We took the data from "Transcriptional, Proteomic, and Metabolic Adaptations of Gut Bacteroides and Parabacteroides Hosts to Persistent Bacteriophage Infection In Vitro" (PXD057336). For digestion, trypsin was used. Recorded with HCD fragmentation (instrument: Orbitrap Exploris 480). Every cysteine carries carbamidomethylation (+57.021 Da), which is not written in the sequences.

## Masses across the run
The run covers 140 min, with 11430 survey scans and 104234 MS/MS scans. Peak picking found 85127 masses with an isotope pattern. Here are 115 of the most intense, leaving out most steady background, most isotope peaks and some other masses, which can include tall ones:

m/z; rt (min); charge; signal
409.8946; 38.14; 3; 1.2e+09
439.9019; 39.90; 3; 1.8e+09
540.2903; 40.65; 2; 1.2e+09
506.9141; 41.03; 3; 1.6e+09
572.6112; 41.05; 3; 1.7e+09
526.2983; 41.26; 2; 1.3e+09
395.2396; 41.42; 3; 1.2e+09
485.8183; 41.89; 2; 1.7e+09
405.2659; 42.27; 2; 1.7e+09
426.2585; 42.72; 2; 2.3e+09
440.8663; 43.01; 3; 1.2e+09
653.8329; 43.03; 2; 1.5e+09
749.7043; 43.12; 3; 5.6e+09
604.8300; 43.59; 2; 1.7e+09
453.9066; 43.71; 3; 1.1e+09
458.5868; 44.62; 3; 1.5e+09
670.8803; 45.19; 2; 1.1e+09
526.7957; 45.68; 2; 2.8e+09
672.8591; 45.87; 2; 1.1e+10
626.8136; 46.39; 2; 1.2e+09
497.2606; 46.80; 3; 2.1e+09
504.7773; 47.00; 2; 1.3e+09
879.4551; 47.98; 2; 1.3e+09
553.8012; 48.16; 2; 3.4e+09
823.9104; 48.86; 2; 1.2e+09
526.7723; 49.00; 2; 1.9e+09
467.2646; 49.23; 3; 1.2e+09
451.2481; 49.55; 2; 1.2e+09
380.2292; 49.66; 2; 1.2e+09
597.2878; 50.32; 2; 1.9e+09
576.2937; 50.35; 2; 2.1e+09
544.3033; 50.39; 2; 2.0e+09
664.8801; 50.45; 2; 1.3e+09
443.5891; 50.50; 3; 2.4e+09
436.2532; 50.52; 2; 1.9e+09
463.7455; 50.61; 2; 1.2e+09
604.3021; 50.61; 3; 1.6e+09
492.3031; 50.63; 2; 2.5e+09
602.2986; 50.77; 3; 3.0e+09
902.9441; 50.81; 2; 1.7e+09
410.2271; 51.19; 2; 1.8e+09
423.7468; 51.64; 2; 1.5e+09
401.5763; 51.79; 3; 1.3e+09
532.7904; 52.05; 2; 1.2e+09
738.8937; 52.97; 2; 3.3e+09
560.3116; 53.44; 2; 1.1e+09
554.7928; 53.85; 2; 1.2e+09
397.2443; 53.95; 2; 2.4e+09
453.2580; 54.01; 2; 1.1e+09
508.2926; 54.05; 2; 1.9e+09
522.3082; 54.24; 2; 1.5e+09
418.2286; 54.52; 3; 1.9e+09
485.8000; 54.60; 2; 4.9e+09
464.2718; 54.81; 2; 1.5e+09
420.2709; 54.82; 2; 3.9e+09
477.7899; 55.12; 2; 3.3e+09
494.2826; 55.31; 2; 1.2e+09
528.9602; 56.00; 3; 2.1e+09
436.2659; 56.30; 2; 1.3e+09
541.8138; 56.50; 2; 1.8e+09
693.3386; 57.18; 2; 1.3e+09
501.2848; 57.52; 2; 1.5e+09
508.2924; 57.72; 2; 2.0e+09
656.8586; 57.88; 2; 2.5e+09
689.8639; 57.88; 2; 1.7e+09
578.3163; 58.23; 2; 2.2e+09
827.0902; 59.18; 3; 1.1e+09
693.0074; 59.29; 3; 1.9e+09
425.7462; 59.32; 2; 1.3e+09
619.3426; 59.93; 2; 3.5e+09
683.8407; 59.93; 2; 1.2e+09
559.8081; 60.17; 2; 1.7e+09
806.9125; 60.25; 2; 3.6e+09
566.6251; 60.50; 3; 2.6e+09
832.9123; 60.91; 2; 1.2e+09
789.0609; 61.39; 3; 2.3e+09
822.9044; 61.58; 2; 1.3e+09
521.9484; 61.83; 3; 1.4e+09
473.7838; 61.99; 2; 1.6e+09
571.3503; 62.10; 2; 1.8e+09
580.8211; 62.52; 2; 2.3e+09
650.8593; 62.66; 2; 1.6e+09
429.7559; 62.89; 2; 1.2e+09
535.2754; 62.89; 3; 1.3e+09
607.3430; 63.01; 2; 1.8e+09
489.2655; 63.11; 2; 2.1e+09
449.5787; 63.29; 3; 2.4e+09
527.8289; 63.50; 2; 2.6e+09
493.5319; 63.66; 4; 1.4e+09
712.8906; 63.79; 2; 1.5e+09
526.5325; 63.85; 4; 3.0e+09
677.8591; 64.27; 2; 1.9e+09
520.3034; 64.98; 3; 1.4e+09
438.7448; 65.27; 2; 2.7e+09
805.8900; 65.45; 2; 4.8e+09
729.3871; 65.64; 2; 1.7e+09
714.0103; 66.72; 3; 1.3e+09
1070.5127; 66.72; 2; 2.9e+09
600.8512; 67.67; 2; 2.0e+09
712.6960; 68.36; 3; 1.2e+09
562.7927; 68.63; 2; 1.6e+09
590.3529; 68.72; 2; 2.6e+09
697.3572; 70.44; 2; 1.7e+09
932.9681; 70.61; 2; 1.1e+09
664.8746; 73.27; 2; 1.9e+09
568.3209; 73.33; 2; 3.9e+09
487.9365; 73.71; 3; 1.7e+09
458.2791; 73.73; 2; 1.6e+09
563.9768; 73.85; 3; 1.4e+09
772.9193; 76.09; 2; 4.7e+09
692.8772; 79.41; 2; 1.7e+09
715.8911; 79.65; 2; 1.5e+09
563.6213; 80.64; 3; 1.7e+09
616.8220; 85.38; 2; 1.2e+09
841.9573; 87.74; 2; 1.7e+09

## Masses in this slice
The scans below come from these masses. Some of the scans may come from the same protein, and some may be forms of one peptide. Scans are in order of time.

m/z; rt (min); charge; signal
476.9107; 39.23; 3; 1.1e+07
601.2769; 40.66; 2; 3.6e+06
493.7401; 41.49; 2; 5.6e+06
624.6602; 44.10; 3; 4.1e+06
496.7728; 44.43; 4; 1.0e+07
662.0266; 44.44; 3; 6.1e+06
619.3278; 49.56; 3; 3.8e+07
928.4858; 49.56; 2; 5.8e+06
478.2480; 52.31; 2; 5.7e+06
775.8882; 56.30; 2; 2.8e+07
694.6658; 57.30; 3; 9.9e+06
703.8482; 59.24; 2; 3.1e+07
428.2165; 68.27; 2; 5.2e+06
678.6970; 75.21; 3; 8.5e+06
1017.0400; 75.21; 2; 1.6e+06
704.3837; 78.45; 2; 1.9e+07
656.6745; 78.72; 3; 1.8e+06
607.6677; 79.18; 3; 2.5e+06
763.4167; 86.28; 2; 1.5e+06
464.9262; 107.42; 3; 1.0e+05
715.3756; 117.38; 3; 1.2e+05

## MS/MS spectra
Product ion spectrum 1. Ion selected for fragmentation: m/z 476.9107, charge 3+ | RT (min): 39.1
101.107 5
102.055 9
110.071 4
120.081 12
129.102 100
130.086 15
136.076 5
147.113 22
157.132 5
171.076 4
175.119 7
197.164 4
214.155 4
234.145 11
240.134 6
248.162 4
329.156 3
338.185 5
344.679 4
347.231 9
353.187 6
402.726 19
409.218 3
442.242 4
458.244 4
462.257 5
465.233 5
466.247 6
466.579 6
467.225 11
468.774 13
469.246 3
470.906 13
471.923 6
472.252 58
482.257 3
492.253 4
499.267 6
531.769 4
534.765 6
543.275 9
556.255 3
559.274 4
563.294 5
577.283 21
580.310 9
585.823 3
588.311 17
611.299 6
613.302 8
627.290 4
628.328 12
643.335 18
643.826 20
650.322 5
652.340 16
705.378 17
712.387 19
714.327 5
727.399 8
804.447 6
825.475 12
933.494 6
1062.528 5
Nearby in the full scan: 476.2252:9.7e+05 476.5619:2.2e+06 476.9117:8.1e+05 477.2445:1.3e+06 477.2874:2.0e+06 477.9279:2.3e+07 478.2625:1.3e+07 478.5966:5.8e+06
ID: ESFKDNKIEYR
Confidence: 95%
Alternative assignments: none
What each peak is: y1 175.119, y2 338.185, y3 467.225, y4 580.310, y7++ 469.246, b4 492.253, y6-H2O 804.447, y6-H2O++ 402.726, a1 102.055, prec-H2O+++ 470.906, imm K 101.107, imm F 120.081, imm Y 136.076
Likely co-fragmented peptide: RGDIGNTSAM[Oxidation]YAR, 3+, precursor 476.56. Ions: b3 329.156, b4 442.242, b5 499.267, y4 556.255, y5 627.290, y6 714.327

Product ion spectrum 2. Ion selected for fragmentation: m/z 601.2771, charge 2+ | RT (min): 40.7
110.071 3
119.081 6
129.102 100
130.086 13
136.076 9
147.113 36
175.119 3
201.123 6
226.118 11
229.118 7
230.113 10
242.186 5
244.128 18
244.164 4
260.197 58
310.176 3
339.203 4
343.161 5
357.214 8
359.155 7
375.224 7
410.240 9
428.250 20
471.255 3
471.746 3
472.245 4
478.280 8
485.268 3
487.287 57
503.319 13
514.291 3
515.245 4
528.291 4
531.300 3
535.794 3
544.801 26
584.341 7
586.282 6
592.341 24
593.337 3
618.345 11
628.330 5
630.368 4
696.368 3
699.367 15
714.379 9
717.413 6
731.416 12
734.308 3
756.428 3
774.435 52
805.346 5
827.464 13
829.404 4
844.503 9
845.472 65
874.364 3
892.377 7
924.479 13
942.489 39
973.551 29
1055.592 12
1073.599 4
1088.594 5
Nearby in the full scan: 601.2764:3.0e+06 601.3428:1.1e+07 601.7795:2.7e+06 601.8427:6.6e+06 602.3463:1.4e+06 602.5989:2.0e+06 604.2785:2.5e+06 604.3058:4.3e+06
ID: RDDEAFASYK
Confidence: 90%
Alternative assignments: none
What each peak is: y1 147.113, y2 310.176, b6 734.308, b7 805.346, b8 892.377, y1-H2O 129.102, y1-NH3 130.086, b8-H2O 874.364, imm Y 136.076

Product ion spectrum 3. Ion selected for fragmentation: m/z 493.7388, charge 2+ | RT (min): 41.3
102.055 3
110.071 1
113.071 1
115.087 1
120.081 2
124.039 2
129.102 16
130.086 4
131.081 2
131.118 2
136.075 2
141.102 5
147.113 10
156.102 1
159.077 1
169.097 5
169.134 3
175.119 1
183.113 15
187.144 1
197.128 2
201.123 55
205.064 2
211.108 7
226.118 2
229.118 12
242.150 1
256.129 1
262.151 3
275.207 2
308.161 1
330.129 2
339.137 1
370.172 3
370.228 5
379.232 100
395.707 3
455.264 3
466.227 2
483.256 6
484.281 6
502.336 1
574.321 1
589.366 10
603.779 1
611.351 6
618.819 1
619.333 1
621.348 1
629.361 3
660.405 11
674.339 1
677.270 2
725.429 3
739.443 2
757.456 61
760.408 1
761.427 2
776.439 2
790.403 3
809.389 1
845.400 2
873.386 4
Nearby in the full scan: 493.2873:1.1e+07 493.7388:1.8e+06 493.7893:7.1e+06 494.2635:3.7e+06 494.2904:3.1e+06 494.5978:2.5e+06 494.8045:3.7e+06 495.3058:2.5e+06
ID: none found

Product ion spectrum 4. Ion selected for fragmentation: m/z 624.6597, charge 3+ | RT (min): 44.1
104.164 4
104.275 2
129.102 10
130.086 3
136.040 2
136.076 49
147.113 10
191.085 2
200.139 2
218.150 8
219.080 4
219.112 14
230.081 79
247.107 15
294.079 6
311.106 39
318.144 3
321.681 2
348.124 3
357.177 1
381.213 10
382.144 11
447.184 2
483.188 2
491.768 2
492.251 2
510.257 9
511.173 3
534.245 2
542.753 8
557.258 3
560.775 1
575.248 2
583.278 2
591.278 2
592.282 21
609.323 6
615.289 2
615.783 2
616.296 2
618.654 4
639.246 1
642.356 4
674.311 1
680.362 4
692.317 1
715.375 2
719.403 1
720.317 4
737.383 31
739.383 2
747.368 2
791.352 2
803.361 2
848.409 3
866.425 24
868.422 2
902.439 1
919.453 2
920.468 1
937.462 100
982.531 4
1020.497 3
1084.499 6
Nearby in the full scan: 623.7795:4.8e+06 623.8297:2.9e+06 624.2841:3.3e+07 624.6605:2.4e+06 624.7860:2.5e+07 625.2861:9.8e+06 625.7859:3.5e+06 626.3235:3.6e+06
ID: QSGGIM[Oxidation]TAKPAATPEIQR
Confidence: 60%
Alternative assignments: none
What each peak is: y5 642.356, y5++ 321.681, y9 982.531, y9++ 491.768, y13++ 715.375, prec-H2O+++ 618.654
Likely co-fragmented peptide: YM[Oxidation]AEGAVEYAK, 2+, precursor 624.28. Ions: y1 147.113, y2 218.150, b2 311.106, y3 381.213, b3 382.144, y4 510.257, y5 609.323, b6 639.246, y6 680.362, y7 737.383, y8 866.425, y9 937.462, y10 1084.499

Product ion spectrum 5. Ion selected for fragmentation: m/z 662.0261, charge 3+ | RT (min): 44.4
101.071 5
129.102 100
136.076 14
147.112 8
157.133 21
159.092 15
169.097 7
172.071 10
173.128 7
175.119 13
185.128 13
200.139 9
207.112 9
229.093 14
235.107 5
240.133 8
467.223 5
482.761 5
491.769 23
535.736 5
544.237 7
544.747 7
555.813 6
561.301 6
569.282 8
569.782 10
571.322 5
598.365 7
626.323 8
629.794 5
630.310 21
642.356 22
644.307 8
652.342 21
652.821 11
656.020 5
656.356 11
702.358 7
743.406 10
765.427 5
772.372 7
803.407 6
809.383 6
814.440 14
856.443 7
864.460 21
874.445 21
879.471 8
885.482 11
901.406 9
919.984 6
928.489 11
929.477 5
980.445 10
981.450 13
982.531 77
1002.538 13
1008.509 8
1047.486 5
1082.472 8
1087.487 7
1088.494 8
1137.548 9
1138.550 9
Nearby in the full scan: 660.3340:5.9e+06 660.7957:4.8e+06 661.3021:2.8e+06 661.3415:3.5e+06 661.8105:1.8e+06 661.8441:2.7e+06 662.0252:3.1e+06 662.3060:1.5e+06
ID: KQSGGIMTAKPAATPEIQR
Confidence: 99%
Alternative assignments: none
What each peak is: y1 175.119, y5 642.356, y6 743.406, y7 814.440, y8 885.482, y9 982.531, y9++ 491.769, y10++ 555.813, y17++ 864.460, y18++ 928.489, b6 571.322, b7 702.358, b8 803.407, b9 874.445, b10 1002.538, y9-H2O++ 482.761, b2-NH3 240.133, prec-H2O+++ 656.020, prec-NH3+++ 656.356, imm Q 101.071
Likely co-fragmented peptide: ALEENIGKYER, 2+, precursor 661.34. Ions: b2 185.128, y3 467.223, y5 652.342, y6 765.427, y7 879.471, y8 1008.509, y9 1137.548

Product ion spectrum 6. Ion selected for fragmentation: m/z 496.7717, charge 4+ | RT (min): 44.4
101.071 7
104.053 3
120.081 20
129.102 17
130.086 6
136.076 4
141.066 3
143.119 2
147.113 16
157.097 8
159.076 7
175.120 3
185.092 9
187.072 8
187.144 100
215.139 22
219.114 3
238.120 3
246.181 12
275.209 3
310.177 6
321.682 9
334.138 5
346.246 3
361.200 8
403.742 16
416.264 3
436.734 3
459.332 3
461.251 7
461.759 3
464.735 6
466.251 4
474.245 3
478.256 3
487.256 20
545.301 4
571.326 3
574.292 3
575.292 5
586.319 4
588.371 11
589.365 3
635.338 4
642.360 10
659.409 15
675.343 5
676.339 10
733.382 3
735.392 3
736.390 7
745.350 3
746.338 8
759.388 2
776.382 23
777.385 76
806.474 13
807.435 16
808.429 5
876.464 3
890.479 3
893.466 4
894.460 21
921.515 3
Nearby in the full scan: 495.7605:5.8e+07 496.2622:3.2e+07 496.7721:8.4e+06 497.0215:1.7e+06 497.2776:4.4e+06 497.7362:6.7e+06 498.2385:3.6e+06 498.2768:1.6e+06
The same neutral mass as scan 5, in a different charge state and at about the same time. The peaks in common include that scan's b6, y1 and y5.
ID: KQSGGIMTAKPAATPEIQR
Confidence: 90%
Alternative assignments: none
What each peak is: y1 175.120, y3 416.264, y4 545.301, y5 642.360, y5++ 321.682, b6 571.326, b2-H2O++ 120.081, imm Q 101.071, imm M 104.053

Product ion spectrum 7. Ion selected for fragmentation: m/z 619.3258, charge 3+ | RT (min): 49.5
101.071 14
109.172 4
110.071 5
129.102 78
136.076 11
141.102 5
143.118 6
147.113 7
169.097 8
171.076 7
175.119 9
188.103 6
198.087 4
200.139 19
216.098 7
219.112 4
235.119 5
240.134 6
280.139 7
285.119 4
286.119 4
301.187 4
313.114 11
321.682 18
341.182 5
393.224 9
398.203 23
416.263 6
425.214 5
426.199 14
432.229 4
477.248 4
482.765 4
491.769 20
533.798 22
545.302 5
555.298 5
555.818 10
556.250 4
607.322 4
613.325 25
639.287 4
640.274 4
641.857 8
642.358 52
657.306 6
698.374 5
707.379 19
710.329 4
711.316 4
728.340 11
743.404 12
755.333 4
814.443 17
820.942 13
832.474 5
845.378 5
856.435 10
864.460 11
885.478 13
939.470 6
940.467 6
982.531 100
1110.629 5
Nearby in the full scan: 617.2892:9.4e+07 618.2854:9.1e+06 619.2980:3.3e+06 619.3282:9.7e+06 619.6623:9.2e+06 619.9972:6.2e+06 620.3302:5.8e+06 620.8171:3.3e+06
Relative to scan 5, the neutral mass is about 128.10 Da lighter. The peaks in common include that scan's y5, y6, y7, y8, y9, y9++, y10++ and y17++.
ID: QSGGIMTAKPAATPEIQR
Confidence: 99%
Alternative assignments: none
What each peak is: y1 175.119, y3 416.263, y4 545.302, y5 642.358, y5++ 321.682, y6 743.404, y7 814.443, y8 885.478, y9 982.531, y9++ 491.769, y10 1110.629, y10++ 555.818, y12++ 641.857, y13++ 707.379, y16++ 820.942, y17++ 864.460, b2 216.098, y9-H2O++ 482.765, y13-H2O++ 698.374, b2-H2O 198.087, b4-NH3 313.114, b5-H2O 425.214, b5-NH3 426.199, b6-H2O 556.250, b7-H2O 657.306, b8-H2O 728.340, b9-H2O 856.435, b10-H2O++ 477.248, a1 101.071, a2 188.103, prec-H2O+++ 613.325, internal-PA-CO 141.102, internal-PA 169.097, internal-AK 200.139, internal-PAA 240.134, internal-TAK 301.187, internal-PAAT 341.182, internal-MTAK 432.229

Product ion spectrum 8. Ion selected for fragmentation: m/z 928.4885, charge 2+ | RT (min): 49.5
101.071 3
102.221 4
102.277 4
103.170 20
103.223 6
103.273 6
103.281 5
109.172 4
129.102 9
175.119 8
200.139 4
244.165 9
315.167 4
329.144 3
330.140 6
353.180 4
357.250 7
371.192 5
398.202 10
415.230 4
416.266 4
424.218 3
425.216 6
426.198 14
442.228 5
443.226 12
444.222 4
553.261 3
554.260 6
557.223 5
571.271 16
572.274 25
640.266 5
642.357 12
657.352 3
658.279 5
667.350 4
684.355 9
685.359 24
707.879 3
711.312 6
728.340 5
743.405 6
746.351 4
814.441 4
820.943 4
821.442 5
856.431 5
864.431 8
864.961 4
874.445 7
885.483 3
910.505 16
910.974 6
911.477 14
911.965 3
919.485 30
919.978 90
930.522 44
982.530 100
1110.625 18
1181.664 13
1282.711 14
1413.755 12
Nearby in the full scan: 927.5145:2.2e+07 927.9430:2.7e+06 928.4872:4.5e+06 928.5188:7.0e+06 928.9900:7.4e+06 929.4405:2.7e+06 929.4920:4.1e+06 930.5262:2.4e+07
The same neutral mass as scan 7, at another charge and at about the same time. The peaks in common include that scan's y3, y5, y6, y7, y8, y9, y10 and y16++.
ID: QSGGIMTAKPAATPEIQR
Confidence: 99%
Alternative assignments: none
What each peak is: y1 175.119, y3 416.266, y5 642.357, y6 743.405, y7 814.441, y8 885.483, y9 982.530, y10 1110.625, y11 1181.664, y12 1282.711, y13 1413.755, y16++ 820.943, b4 330.140, b5 443.226, b8 746.351, b9 874.445, b5-H2O 425.216, b5-NH3 426.198, b8-H2O 728.340, b9-H2O 856.431, a1 101.071, a5 415.230, prec-H2O++ 919.485, prec-NH3++ 919.978, internal-AK 200.139, internal-SGGI 315.167, internal-EIQ-H2O 353.180, internal-EIQ 371.192, y16++ M+1 821.442

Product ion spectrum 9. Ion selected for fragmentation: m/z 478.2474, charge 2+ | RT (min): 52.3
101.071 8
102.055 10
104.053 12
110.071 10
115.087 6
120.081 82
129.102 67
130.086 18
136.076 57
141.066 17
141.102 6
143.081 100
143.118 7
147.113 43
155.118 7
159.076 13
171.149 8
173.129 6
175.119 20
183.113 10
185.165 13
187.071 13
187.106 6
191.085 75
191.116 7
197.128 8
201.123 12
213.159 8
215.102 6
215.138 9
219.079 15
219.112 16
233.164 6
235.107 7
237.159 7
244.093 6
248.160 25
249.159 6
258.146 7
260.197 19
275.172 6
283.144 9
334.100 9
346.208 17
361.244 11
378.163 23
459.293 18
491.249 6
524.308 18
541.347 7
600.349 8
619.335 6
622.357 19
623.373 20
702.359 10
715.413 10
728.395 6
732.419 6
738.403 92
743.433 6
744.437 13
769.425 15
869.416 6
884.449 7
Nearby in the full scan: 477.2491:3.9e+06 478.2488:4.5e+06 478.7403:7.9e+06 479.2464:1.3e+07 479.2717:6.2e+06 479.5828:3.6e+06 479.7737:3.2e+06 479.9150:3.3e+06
ID: ADFYIAQK
Confidence: 99%
Alternative assignments: none
What each peak is: y1 147.113, y2 275.172, y3 346.208, y4 459.293, y5 622.357, y6 769.425, y7 884.449, b2 187.071, y1-H2O 129.102, y1-NH3 130.086, y2-NH3 258.146, a2 159.076, imm Q 101.071, imm F 120.081, imm Y 136.076
Likely co-fragmented peptide: SMDVYITK, 2+, precursor 478.74. Ions: b2 219.079, y2 248.160, y3 361.244, y4 524.308, y5 623.373, y6 738.403

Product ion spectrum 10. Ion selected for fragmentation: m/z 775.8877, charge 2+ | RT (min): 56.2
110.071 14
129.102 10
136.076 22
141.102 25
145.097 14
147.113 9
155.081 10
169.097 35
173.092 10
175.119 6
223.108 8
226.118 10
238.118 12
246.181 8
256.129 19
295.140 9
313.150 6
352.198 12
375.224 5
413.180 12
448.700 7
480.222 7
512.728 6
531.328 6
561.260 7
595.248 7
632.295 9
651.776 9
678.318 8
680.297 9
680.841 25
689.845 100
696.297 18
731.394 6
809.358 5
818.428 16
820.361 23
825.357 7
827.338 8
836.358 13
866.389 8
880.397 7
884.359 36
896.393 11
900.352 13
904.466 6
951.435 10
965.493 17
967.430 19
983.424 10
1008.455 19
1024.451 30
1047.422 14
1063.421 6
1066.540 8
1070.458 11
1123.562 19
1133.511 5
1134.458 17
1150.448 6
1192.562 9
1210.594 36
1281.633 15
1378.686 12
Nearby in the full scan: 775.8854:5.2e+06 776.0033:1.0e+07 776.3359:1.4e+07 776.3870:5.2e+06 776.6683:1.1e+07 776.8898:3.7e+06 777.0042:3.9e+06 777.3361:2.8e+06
ID: TAPASGTFSAEGVEVK
Confidence: 99%
Alternative assignments: none
What each peak is: y1 147.113, y2 246.181, y3 375.224, y7 731.394, y8 818.428, y9 965.493, y10 1066.540, y11 1123.562, y12 1210.594, y13 1281.633, y14 1378.686, y14++ 689.845, b2 173.092, y1-H2O 129.102, y14-H2O++ 680.841, b2-H2O 155.081, a2 145.097, internal-PAS-H2O 238.118, internal-PAS 256.129, internal-PASG 313.150
Likely co-fragmented peptide: TLHPDNM[Oxidation]AAGPASYGMTDTM[Oxidation]GR, 3+, precursor 776.00. Ions: y1 175.119, b3 352.198, y4 480.222, y5 595.248, b6 678.318, y6 696.297, b7 825.357, y7 827.338, y8 884.359, b8 896.393, b9 967.430, b10 1024.451, y9 1047.422, y10 1134.458

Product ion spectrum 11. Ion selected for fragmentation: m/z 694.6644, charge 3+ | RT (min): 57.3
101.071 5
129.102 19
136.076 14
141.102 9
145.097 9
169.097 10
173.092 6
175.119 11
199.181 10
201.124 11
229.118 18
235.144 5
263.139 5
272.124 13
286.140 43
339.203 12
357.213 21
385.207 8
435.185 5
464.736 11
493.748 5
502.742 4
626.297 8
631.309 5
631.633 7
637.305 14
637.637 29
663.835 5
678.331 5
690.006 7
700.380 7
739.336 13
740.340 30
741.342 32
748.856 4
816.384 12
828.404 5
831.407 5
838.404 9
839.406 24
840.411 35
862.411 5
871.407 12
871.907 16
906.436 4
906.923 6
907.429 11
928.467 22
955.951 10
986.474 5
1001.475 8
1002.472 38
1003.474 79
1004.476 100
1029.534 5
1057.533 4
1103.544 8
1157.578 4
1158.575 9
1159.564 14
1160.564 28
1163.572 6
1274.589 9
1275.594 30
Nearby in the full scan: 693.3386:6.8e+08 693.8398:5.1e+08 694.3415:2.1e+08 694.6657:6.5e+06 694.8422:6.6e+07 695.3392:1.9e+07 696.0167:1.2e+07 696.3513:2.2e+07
ID: TAPASGTFSAEGVEVKEMDR
Confidence: 90%
Alternative assignments: none
What each peak is: y1 175.119, y7 906.436, y13++ 748.856, y16++ 871.407, y17++ 906.923, y18+++ 637.305, b2 173.092, b17++ 831.407, y13-NH3++ 740.340, a2 145.097, y18+++ M+1 637.637, y16++ M+1 871.907, y17++ M+1 907.429
Likely co-fragmented peptide: IDGVYVNSEYAR, 2+, precursor 693.34. Ions: b2 229.118, b3 286.140, b4 385.207, y6 739.336, y7 838.404, y8 1001.475

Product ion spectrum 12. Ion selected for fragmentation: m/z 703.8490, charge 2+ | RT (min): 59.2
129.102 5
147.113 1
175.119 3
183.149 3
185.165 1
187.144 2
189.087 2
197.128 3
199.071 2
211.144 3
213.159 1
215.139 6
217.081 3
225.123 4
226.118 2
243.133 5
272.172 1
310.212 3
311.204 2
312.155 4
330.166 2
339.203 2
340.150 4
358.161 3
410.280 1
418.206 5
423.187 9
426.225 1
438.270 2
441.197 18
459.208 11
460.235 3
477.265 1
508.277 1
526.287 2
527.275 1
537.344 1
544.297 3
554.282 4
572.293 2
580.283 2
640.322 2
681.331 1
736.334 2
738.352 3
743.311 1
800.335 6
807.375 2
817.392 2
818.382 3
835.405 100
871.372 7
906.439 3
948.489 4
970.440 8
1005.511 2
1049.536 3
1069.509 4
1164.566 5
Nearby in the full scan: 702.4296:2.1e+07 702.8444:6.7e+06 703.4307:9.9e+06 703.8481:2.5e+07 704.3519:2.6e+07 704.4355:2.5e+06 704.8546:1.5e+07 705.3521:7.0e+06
ID: ELDTIPGTGYQGR
Confidence: 99%
Alternative assignments: none
What each peak is: y1 175.119, y5 580.283, y6 681.331, y7 738.352, y8 835.405, y8++ 418.206, y9 948.489, y10 1049.536, y11 1164.566, b2 243.133, b3 358.161, b4 459.208, b5 572.293, y8-H2O 817.392, y8-NH3 818.382, b2-H2O 225.123, b3-H2O 340.150, b4-H2O 441.197, b5-H2O 554.282, a2 215.139, a3 330.166, a5 544.297, internal-IP-CO 183.149, internal-DT-CO 189.087, internal-DT-H2O 199.071, internal-IP 211.144, internal-DT 217.081
Likely co-fragmented peptide: GAPIVVAGGYGM[Oxidation]GSR, 2+, precursor 704.36. Ions: b3 226.118, b4 339.203, b5 438.270, y7 743.311, y8 800.335, y9 871.372, y10 970.440, y11 1069.509

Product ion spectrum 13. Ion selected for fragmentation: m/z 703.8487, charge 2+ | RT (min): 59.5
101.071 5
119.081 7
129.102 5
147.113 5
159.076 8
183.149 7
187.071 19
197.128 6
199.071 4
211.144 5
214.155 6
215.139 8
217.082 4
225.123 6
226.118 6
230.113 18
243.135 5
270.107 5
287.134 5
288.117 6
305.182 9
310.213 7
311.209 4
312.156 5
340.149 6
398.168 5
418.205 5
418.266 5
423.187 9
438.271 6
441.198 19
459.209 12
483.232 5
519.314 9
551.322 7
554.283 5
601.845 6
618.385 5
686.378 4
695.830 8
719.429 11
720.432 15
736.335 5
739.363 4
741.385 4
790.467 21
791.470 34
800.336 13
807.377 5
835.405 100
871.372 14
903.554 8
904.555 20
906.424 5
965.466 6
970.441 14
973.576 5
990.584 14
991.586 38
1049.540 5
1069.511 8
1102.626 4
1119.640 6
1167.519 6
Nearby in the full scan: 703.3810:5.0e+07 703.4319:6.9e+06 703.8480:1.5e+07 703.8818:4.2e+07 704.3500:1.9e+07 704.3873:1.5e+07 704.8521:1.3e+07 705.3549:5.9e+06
The same precursor as scan 12 and at about the same time. The peaks in common include that scan's b2, b4, y8, y8++ and y10.
ID: ELDTIPGTGYQGR
Confidence: 90%
Alternative assignments: none
What each peak is: y8 835.405, y8++ 418.205, y10 1049.540, b2 243.135, b4 459.209, b2-H2O 225.123, b3-H2O 340.149, b4-H2O 441.198, b5-H2O 554.283, a2 215.139, imm Q 101.071
Likely co-fragmented peptide: GETQSLATVTLGTK, 2+, precursor 703.38. Ions: y1 147.113, b2 187.071, b3 288.117, y3 305.182, y4 418.266, y5 519.314, y6 618.385, y7 719.429, y8 790.467, y9 903.554, y10 990.584

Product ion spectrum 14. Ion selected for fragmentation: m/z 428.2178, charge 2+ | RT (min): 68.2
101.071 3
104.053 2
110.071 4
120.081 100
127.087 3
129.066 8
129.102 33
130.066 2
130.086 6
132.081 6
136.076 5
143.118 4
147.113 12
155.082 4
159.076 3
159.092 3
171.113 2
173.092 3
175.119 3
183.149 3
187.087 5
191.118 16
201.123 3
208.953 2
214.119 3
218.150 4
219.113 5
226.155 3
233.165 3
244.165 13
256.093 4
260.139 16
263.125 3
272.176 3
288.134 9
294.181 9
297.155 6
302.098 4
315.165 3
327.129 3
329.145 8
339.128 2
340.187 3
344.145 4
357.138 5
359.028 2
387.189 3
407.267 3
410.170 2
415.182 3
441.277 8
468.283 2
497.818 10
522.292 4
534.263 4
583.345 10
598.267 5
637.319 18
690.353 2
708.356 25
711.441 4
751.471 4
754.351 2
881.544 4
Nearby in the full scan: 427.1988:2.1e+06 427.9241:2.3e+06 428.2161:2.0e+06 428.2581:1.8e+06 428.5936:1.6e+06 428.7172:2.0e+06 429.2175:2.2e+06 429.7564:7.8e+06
ID: FADDLFK
Confidence: 99%
Alternative assignments: none
What each peak is: y1 147.113, y2 294.181, y3 407.267, y4 522.292, y5 637.319, y6 708.356, b2 219.113, y1-H2O 129.102, y1-NH3 130.086, a2 191.118, internal-ADD 302.098, internal-DDL 344.145, internal-ADDL 415.182, imm F 120.081

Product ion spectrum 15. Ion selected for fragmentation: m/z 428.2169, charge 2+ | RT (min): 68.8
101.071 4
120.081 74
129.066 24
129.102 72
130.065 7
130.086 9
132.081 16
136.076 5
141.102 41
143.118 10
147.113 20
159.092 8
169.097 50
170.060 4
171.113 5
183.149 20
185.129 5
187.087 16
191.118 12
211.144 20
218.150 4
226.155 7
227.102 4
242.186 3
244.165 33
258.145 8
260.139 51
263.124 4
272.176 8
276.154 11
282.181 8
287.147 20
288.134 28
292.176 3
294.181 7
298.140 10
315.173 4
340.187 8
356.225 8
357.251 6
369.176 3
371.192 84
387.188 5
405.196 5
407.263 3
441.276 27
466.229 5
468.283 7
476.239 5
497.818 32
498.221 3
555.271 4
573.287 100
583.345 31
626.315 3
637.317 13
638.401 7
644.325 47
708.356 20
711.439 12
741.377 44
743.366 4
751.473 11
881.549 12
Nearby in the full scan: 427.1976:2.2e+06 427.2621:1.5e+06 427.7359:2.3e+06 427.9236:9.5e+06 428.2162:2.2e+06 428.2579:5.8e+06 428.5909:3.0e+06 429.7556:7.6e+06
The same precursor as scan 14. Shared peaks include that scan's y1, y2, y3, y5 and y6.
ID: FADDLFK
Confidence: 90%
Alternative assignments: none
What each peak is: y1 147.113, y2 294.181, y3 407.263, y5 637.317, y6 708.356, y1-H2O 129.102, y1-NH3 130.086, a2 191.118, imm F 120.081
Likely co-fragmented peptide: TWIGIKPELPK, 3+, precursor 427.92. Ions: y2 244.165, b2 288.134, y3 357.251, y5 583.345, y6 711.439, y8 881.549

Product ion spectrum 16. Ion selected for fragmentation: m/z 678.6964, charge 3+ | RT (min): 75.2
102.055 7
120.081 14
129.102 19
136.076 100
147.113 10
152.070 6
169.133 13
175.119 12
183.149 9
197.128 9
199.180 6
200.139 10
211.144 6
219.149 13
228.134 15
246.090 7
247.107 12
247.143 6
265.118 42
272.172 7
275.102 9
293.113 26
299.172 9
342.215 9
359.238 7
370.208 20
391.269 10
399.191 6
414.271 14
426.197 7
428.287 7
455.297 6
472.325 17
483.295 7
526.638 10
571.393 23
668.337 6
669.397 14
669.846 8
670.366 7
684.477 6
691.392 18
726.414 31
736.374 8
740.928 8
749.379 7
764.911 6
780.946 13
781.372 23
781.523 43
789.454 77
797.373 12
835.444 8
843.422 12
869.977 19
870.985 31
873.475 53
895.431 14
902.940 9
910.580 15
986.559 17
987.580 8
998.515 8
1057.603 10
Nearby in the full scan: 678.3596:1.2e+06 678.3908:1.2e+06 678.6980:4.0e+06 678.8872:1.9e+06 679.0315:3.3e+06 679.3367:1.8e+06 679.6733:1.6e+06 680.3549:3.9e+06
ID: EYYPVNDNKEPIVLIAR as its M+1 isotope
Confidence: 99%
Alternative assignments: none
What each peak is: y1 175.119, y3 359.238, y4 472.325, y5 571.393, y6 684.477, y7 781.523, y7++ 391.269, y8 910.580, y12++ 691.392, y13++ 740.928, y14++ 789.454, y14+++ 526.638, y15++ 870.985, b2 293.113, y3-NH3 342.215, y4-NH3 455.297, y14-NH3++ 780.946, b2-H2O 275.102, a1 102.055, a2 265.118, internal-PV-CO 169.133, internal-PI-CO 183.149, internal-PV 197.128, internal-PI 211.144, internal-PVND 426.197, internal-PVNDNK 668.337, imm Y 136.076

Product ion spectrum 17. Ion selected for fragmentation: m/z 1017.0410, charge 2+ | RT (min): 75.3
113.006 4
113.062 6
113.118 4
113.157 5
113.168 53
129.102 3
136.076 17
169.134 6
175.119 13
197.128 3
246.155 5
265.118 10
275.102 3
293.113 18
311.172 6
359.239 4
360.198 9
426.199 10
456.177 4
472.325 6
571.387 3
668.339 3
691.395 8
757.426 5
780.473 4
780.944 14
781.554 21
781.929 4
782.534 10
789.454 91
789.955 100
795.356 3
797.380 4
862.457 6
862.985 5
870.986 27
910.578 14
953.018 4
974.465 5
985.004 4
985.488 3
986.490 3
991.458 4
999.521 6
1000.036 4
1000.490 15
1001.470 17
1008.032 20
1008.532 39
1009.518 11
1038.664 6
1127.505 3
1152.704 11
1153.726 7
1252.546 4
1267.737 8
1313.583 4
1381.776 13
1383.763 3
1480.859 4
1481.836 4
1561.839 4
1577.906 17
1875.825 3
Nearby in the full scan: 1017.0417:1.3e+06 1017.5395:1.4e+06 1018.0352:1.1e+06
ID: EYYPVNDNKEPIVLIAR
Confidence: 99%
Alternative assignments: none
What each peak is: y1 175.119, y2 246.155, y3 359.239, y4 472.325, y5 571.387, y8 910.578, y9 1038.664, y10 1152.704, y11 1267.737, y12 1381.776, y12++ 691.395, y13 1480.859, y14 1577.906, y14++ 789.454, y15++ 870.986, b2 293.113, b3 456.177, b10 1252.546, y14-NH3++ 780.944, y15-NH3++ 862.457, b2-H2O 275.102, a2 265.118, prec-H2O++ 1008.032, prec-NH3++ 1008.532, internal-PV-CO 169.134, internal-PV 197.128, internal-PVN 311.172, internal-PVND 426.199, internal-PVNDNK 668.339, imm Y 136.076, y14++ M+1 789.955

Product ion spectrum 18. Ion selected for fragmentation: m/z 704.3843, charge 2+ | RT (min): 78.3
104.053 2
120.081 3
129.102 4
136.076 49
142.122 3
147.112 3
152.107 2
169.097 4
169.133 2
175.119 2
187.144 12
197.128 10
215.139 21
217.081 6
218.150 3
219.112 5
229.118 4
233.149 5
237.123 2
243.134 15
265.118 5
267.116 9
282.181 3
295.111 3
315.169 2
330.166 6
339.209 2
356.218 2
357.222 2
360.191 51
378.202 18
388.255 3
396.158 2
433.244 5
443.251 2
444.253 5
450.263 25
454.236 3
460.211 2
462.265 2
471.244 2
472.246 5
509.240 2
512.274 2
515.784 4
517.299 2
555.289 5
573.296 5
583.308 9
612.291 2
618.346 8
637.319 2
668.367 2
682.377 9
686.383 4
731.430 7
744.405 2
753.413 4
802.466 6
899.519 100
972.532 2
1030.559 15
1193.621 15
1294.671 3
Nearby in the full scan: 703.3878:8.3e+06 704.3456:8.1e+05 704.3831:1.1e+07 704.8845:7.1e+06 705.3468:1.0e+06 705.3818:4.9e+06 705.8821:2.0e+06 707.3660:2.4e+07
ID: LTYMPAITEAVAK
Confidence: 99%
Alternative assignments: none
What each peak is: y1 147.112, y2 218.150, y4 388.255, y5 517.299, y6 618.346, y7 731.430, y8 802.466, y9 899.519, y9++ 450.263, y10 1030.559, y10++ 515.784, y11 1193.621, y12 1294.671, b2 215.139, b3 378.202, b4 509.240, y1-H2O 129.102, b2-H2O 197.128, b3-H2O 360.191, a2 187.144, internal-PA 169.097, internal-TY-CO 237.123, internal-TY 265.118, internal-YM-CO 267.116, internal-PAI 282.181, internal-YM 295.111, internal-TYM 396.158, internal-PAITE 512.274, internal-PAITEA 583.308, imm M 104.053, imm Y 136.076

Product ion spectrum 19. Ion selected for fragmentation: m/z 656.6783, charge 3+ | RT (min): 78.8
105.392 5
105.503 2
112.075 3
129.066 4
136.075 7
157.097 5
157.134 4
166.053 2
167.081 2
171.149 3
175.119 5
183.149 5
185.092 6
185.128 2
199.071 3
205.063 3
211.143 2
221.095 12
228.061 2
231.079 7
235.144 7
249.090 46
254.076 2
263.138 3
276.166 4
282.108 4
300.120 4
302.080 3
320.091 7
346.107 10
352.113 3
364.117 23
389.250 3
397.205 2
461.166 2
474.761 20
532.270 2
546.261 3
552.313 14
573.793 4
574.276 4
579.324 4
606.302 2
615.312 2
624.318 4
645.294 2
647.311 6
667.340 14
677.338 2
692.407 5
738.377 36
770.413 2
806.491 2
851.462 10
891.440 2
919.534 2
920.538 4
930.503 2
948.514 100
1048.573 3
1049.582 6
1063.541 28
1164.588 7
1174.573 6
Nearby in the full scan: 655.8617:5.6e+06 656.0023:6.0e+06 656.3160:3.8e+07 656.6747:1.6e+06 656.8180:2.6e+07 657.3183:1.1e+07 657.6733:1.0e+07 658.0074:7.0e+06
ID: unassigned
Some peaks fit a peptide that may have been co-isolated: M[Oxidation]TDPIADYLTR, 2+, precursor 656.32. Ions: y1 175.119, b2 249.090, y2 276.166, b3 364.117, y3 389.250, y4 552.313, b6 645.294, y5 667.340, y6 738.377, y7 851.462, y8 948.514, y9 1063.541, y10 1164.588

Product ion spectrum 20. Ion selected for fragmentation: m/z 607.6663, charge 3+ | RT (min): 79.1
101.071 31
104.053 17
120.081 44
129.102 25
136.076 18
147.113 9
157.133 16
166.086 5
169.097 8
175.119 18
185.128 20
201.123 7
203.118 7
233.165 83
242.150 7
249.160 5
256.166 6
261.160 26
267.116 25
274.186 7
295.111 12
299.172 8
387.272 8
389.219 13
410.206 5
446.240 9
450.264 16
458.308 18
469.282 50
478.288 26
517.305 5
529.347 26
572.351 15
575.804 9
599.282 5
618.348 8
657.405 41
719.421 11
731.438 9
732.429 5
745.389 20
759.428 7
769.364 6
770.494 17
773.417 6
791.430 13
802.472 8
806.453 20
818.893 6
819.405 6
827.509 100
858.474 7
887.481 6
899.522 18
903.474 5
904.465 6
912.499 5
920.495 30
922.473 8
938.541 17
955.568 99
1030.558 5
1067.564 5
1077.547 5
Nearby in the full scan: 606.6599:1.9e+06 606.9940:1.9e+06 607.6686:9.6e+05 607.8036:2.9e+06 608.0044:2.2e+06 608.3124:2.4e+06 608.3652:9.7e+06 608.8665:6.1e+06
Relative to scan 18, the neutral mass is about 413.22 Da heavier. The peaks in common include that scan's y1, y5, y6, y7, y8, y9, y9++ and y10. Shifted by that mass: scan 18's b3 to 791.430 (b7 here), b4 to 922.473 (b8 here).
ID: EGVKLTYMPAITEAVAK
Confidence: 90%
Alternative assignments: none
What each peak is: y1 147.113, y5 517.305, y6 618.348, y7 731.438, y8 802.472, y9 899.522, y9++ 450.264, y10 1030.558, b7 791.430, b8 922.473, y1-H2O 129.102, y2-NH3 201.123, y14-H2O++ 759.428, b7-H2O 773.417, b8-H2O 904.465, imm M 104.053, imm Y 136.076
Likely co-fragmented peptide: FIQGLQAALVR, 2+, precursor 608.37. Ions: y1 175.119, b2 261.160, y2 274.186, y3 387.272, b3 389.219, b4 446.240, y4 458.308, y5 529.347, y6 657.405, y7 770.494, y8 827.509, y9 955.568

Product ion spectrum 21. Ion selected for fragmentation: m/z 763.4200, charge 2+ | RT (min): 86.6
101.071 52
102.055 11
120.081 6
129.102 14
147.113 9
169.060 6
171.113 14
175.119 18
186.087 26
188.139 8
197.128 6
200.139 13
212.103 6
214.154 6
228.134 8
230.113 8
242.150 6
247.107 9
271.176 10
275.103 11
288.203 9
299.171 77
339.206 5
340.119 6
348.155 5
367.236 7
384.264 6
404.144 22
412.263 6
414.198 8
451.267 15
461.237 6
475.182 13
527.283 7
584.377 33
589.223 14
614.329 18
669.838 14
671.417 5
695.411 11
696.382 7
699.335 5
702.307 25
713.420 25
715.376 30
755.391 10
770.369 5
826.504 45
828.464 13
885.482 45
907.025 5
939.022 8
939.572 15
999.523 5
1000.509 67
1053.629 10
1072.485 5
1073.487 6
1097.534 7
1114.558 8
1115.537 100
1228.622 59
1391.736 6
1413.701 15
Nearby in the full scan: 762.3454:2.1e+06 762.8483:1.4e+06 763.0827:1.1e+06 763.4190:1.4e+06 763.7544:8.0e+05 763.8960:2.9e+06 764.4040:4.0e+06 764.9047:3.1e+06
ID: IGKLDNGLTYYIR
Confidence: 99%
Alternative assignments: none
What each peak is: y1 175.119, y2 288.203, y3 451.267, y4 614.329, y5 715.376, y6 828.464, y7 885.482, y8 999.523, y9 1114.558, b2 171.113, y2-NH3 271.176, y9-NH3 1097.534

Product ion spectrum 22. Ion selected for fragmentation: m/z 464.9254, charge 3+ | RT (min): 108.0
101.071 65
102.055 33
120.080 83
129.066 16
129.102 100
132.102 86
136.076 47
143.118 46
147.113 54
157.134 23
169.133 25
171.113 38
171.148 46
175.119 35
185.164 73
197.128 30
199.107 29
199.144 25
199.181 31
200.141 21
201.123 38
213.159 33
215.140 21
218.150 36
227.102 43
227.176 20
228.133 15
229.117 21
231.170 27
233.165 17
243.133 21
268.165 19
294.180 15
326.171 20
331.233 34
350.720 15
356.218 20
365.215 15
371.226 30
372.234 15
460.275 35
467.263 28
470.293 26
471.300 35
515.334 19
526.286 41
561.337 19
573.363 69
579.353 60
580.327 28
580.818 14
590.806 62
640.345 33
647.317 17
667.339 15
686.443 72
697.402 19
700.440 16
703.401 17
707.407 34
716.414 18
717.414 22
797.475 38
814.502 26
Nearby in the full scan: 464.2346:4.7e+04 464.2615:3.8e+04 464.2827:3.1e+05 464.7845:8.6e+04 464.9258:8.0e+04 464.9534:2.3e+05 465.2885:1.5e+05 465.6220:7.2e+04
ID: unassigned
Some peaks fit a peptide that may have been co-isolated: TPPVAIQLLELAK, 3+, precursor 464.95. Ions: y1 147.113, b2 199.107, y2 218.150, y3 331.233, y4 460.275, y5 573.363, b6 579.353, y6 686.443, b7 707.407, y7 814.502

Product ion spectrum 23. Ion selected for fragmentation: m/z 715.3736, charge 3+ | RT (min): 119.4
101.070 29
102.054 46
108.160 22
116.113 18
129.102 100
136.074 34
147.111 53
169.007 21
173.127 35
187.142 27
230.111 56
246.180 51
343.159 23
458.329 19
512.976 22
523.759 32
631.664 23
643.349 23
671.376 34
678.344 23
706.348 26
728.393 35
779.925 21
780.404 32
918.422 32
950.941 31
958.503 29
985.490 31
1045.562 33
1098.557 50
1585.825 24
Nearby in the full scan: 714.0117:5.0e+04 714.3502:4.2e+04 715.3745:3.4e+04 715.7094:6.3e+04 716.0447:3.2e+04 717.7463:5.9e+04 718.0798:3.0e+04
ID: none found

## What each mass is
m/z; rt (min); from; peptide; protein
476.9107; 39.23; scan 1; ESFKDNKIEYR; Insulinase family protein (A0A4Q5HGW3)
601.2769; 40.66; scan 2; RDDEAFASYK; Insulinase family protein (A0A4Q5HGW3)
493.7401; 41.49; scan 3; unlabelled; -
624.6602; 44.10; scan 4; QSGGIM[Oxidation]TAKPAATPEIQR (uncertain); Dihydrolipoamide acetyltransferase component of pyruvate dehydrogenase complex (A0AAQ0RRT4), if the peptide is right
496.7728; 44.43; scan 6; KQSGGIMTAKPAATPEIQR; Dihydrolipoamide acetyltransferase component of pyruvate dehydrogenase complex (A0AAQ0RRT4)
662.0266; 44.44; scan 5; KQSGGIMTAKPAATPEIQR; Dihydrolipoamide acetyltransferase component of pyruvate dehydrogenase complex (A0AAQ0RRT4)
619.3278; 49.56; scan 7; QSGGIMTAKPAATPEIQR; Dihydrolipoamide acetyltransferase component of pyruvate dehydrogenase complex (A0AAQ0RRT4)
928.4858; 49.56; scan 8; QSGGIMTAKPAATPEIQR; Dihydrolipoamide acetyltransferase component of pyruvate dehydrogenase complex (A0AAQ0RRT4)
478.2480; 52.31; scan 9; ADFYIAQK; Insulinase family protein (A0A4Q5HGW3)
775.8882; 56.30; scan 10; TAPASGTFSAEGVEVK; Dihydrolipoamide acetyltransferase component of pyruvate dehydrogenase complex (A0AAQ0RRT4)
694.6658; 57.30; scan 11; TAPASGTFSAEGVEVKEMDR; Dihydrolipoamide acetyltransferase component of pyruvate dehydrogenase complex (A0AAQ0RRT4)
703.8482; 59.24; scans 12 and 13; ELDTIPGTGYQGR; Dihydrolipoamide acetyltransferase component of pyruvate dehydrogenase complex (A0AAQ0RRT4)
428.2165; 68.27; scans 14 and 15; FADDLFK; Insulinase family protein (A0A4Q5HGW3)
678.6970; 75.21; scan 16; EYYPVNDNKEPIVLIAR as its M+1 isotope; Insulinase family protein (A0A4Q5HGW3)
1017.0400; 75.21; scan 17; EYYPVNDNKEPIVLIAR; Insulinase family protein (A0A4Q5HGW3)
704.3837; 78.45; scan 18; LTYMPAITEAVAK; Dihydrolipoamide acetyltransferase component of pyruvate dehydrogenase complex (A0AAQ0RRT4)
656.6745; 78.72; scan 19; unlabelled; -
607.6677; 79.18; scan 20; EGVKLTYMPAITEAVAK; Dihydrolipoamide acetyltransferase component of pyruvate dehydrogenase complex (A0AAQ0RRT4)
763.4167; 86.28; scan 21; IGKLDNGLTYYIR; Insulinase family protein (A0A4Q5HGW3)
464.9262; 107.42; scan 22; unlabelled; -
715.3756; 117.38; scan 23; unlabelled; -

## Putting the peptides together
- Scans 1, 2, 9, 14, 15, 16, 17 and 21: 6 peptides of Insulinase family protein (EAJ06_09155, A0A4Q5HGW3, Bacteroides intestinalis). These scans cover residues 38-50, 59-66, 261-277, 638-647, 741-751 and 918-924 of its 939 residues.
- Scans 5, 6, 7, 8, 10, 11, 12, 13, 18 and 20: 7 peptides of Dihydrolipoamide acetyltransferase component of pyruvate dehydrogenase complex (DWX27_10925, A0AAQ0RRT4, Bacteroides intestinalis). These scans cover residues 144-156, 169-207 and 252-268 of its 429 residues. Scan 4 may belong here too.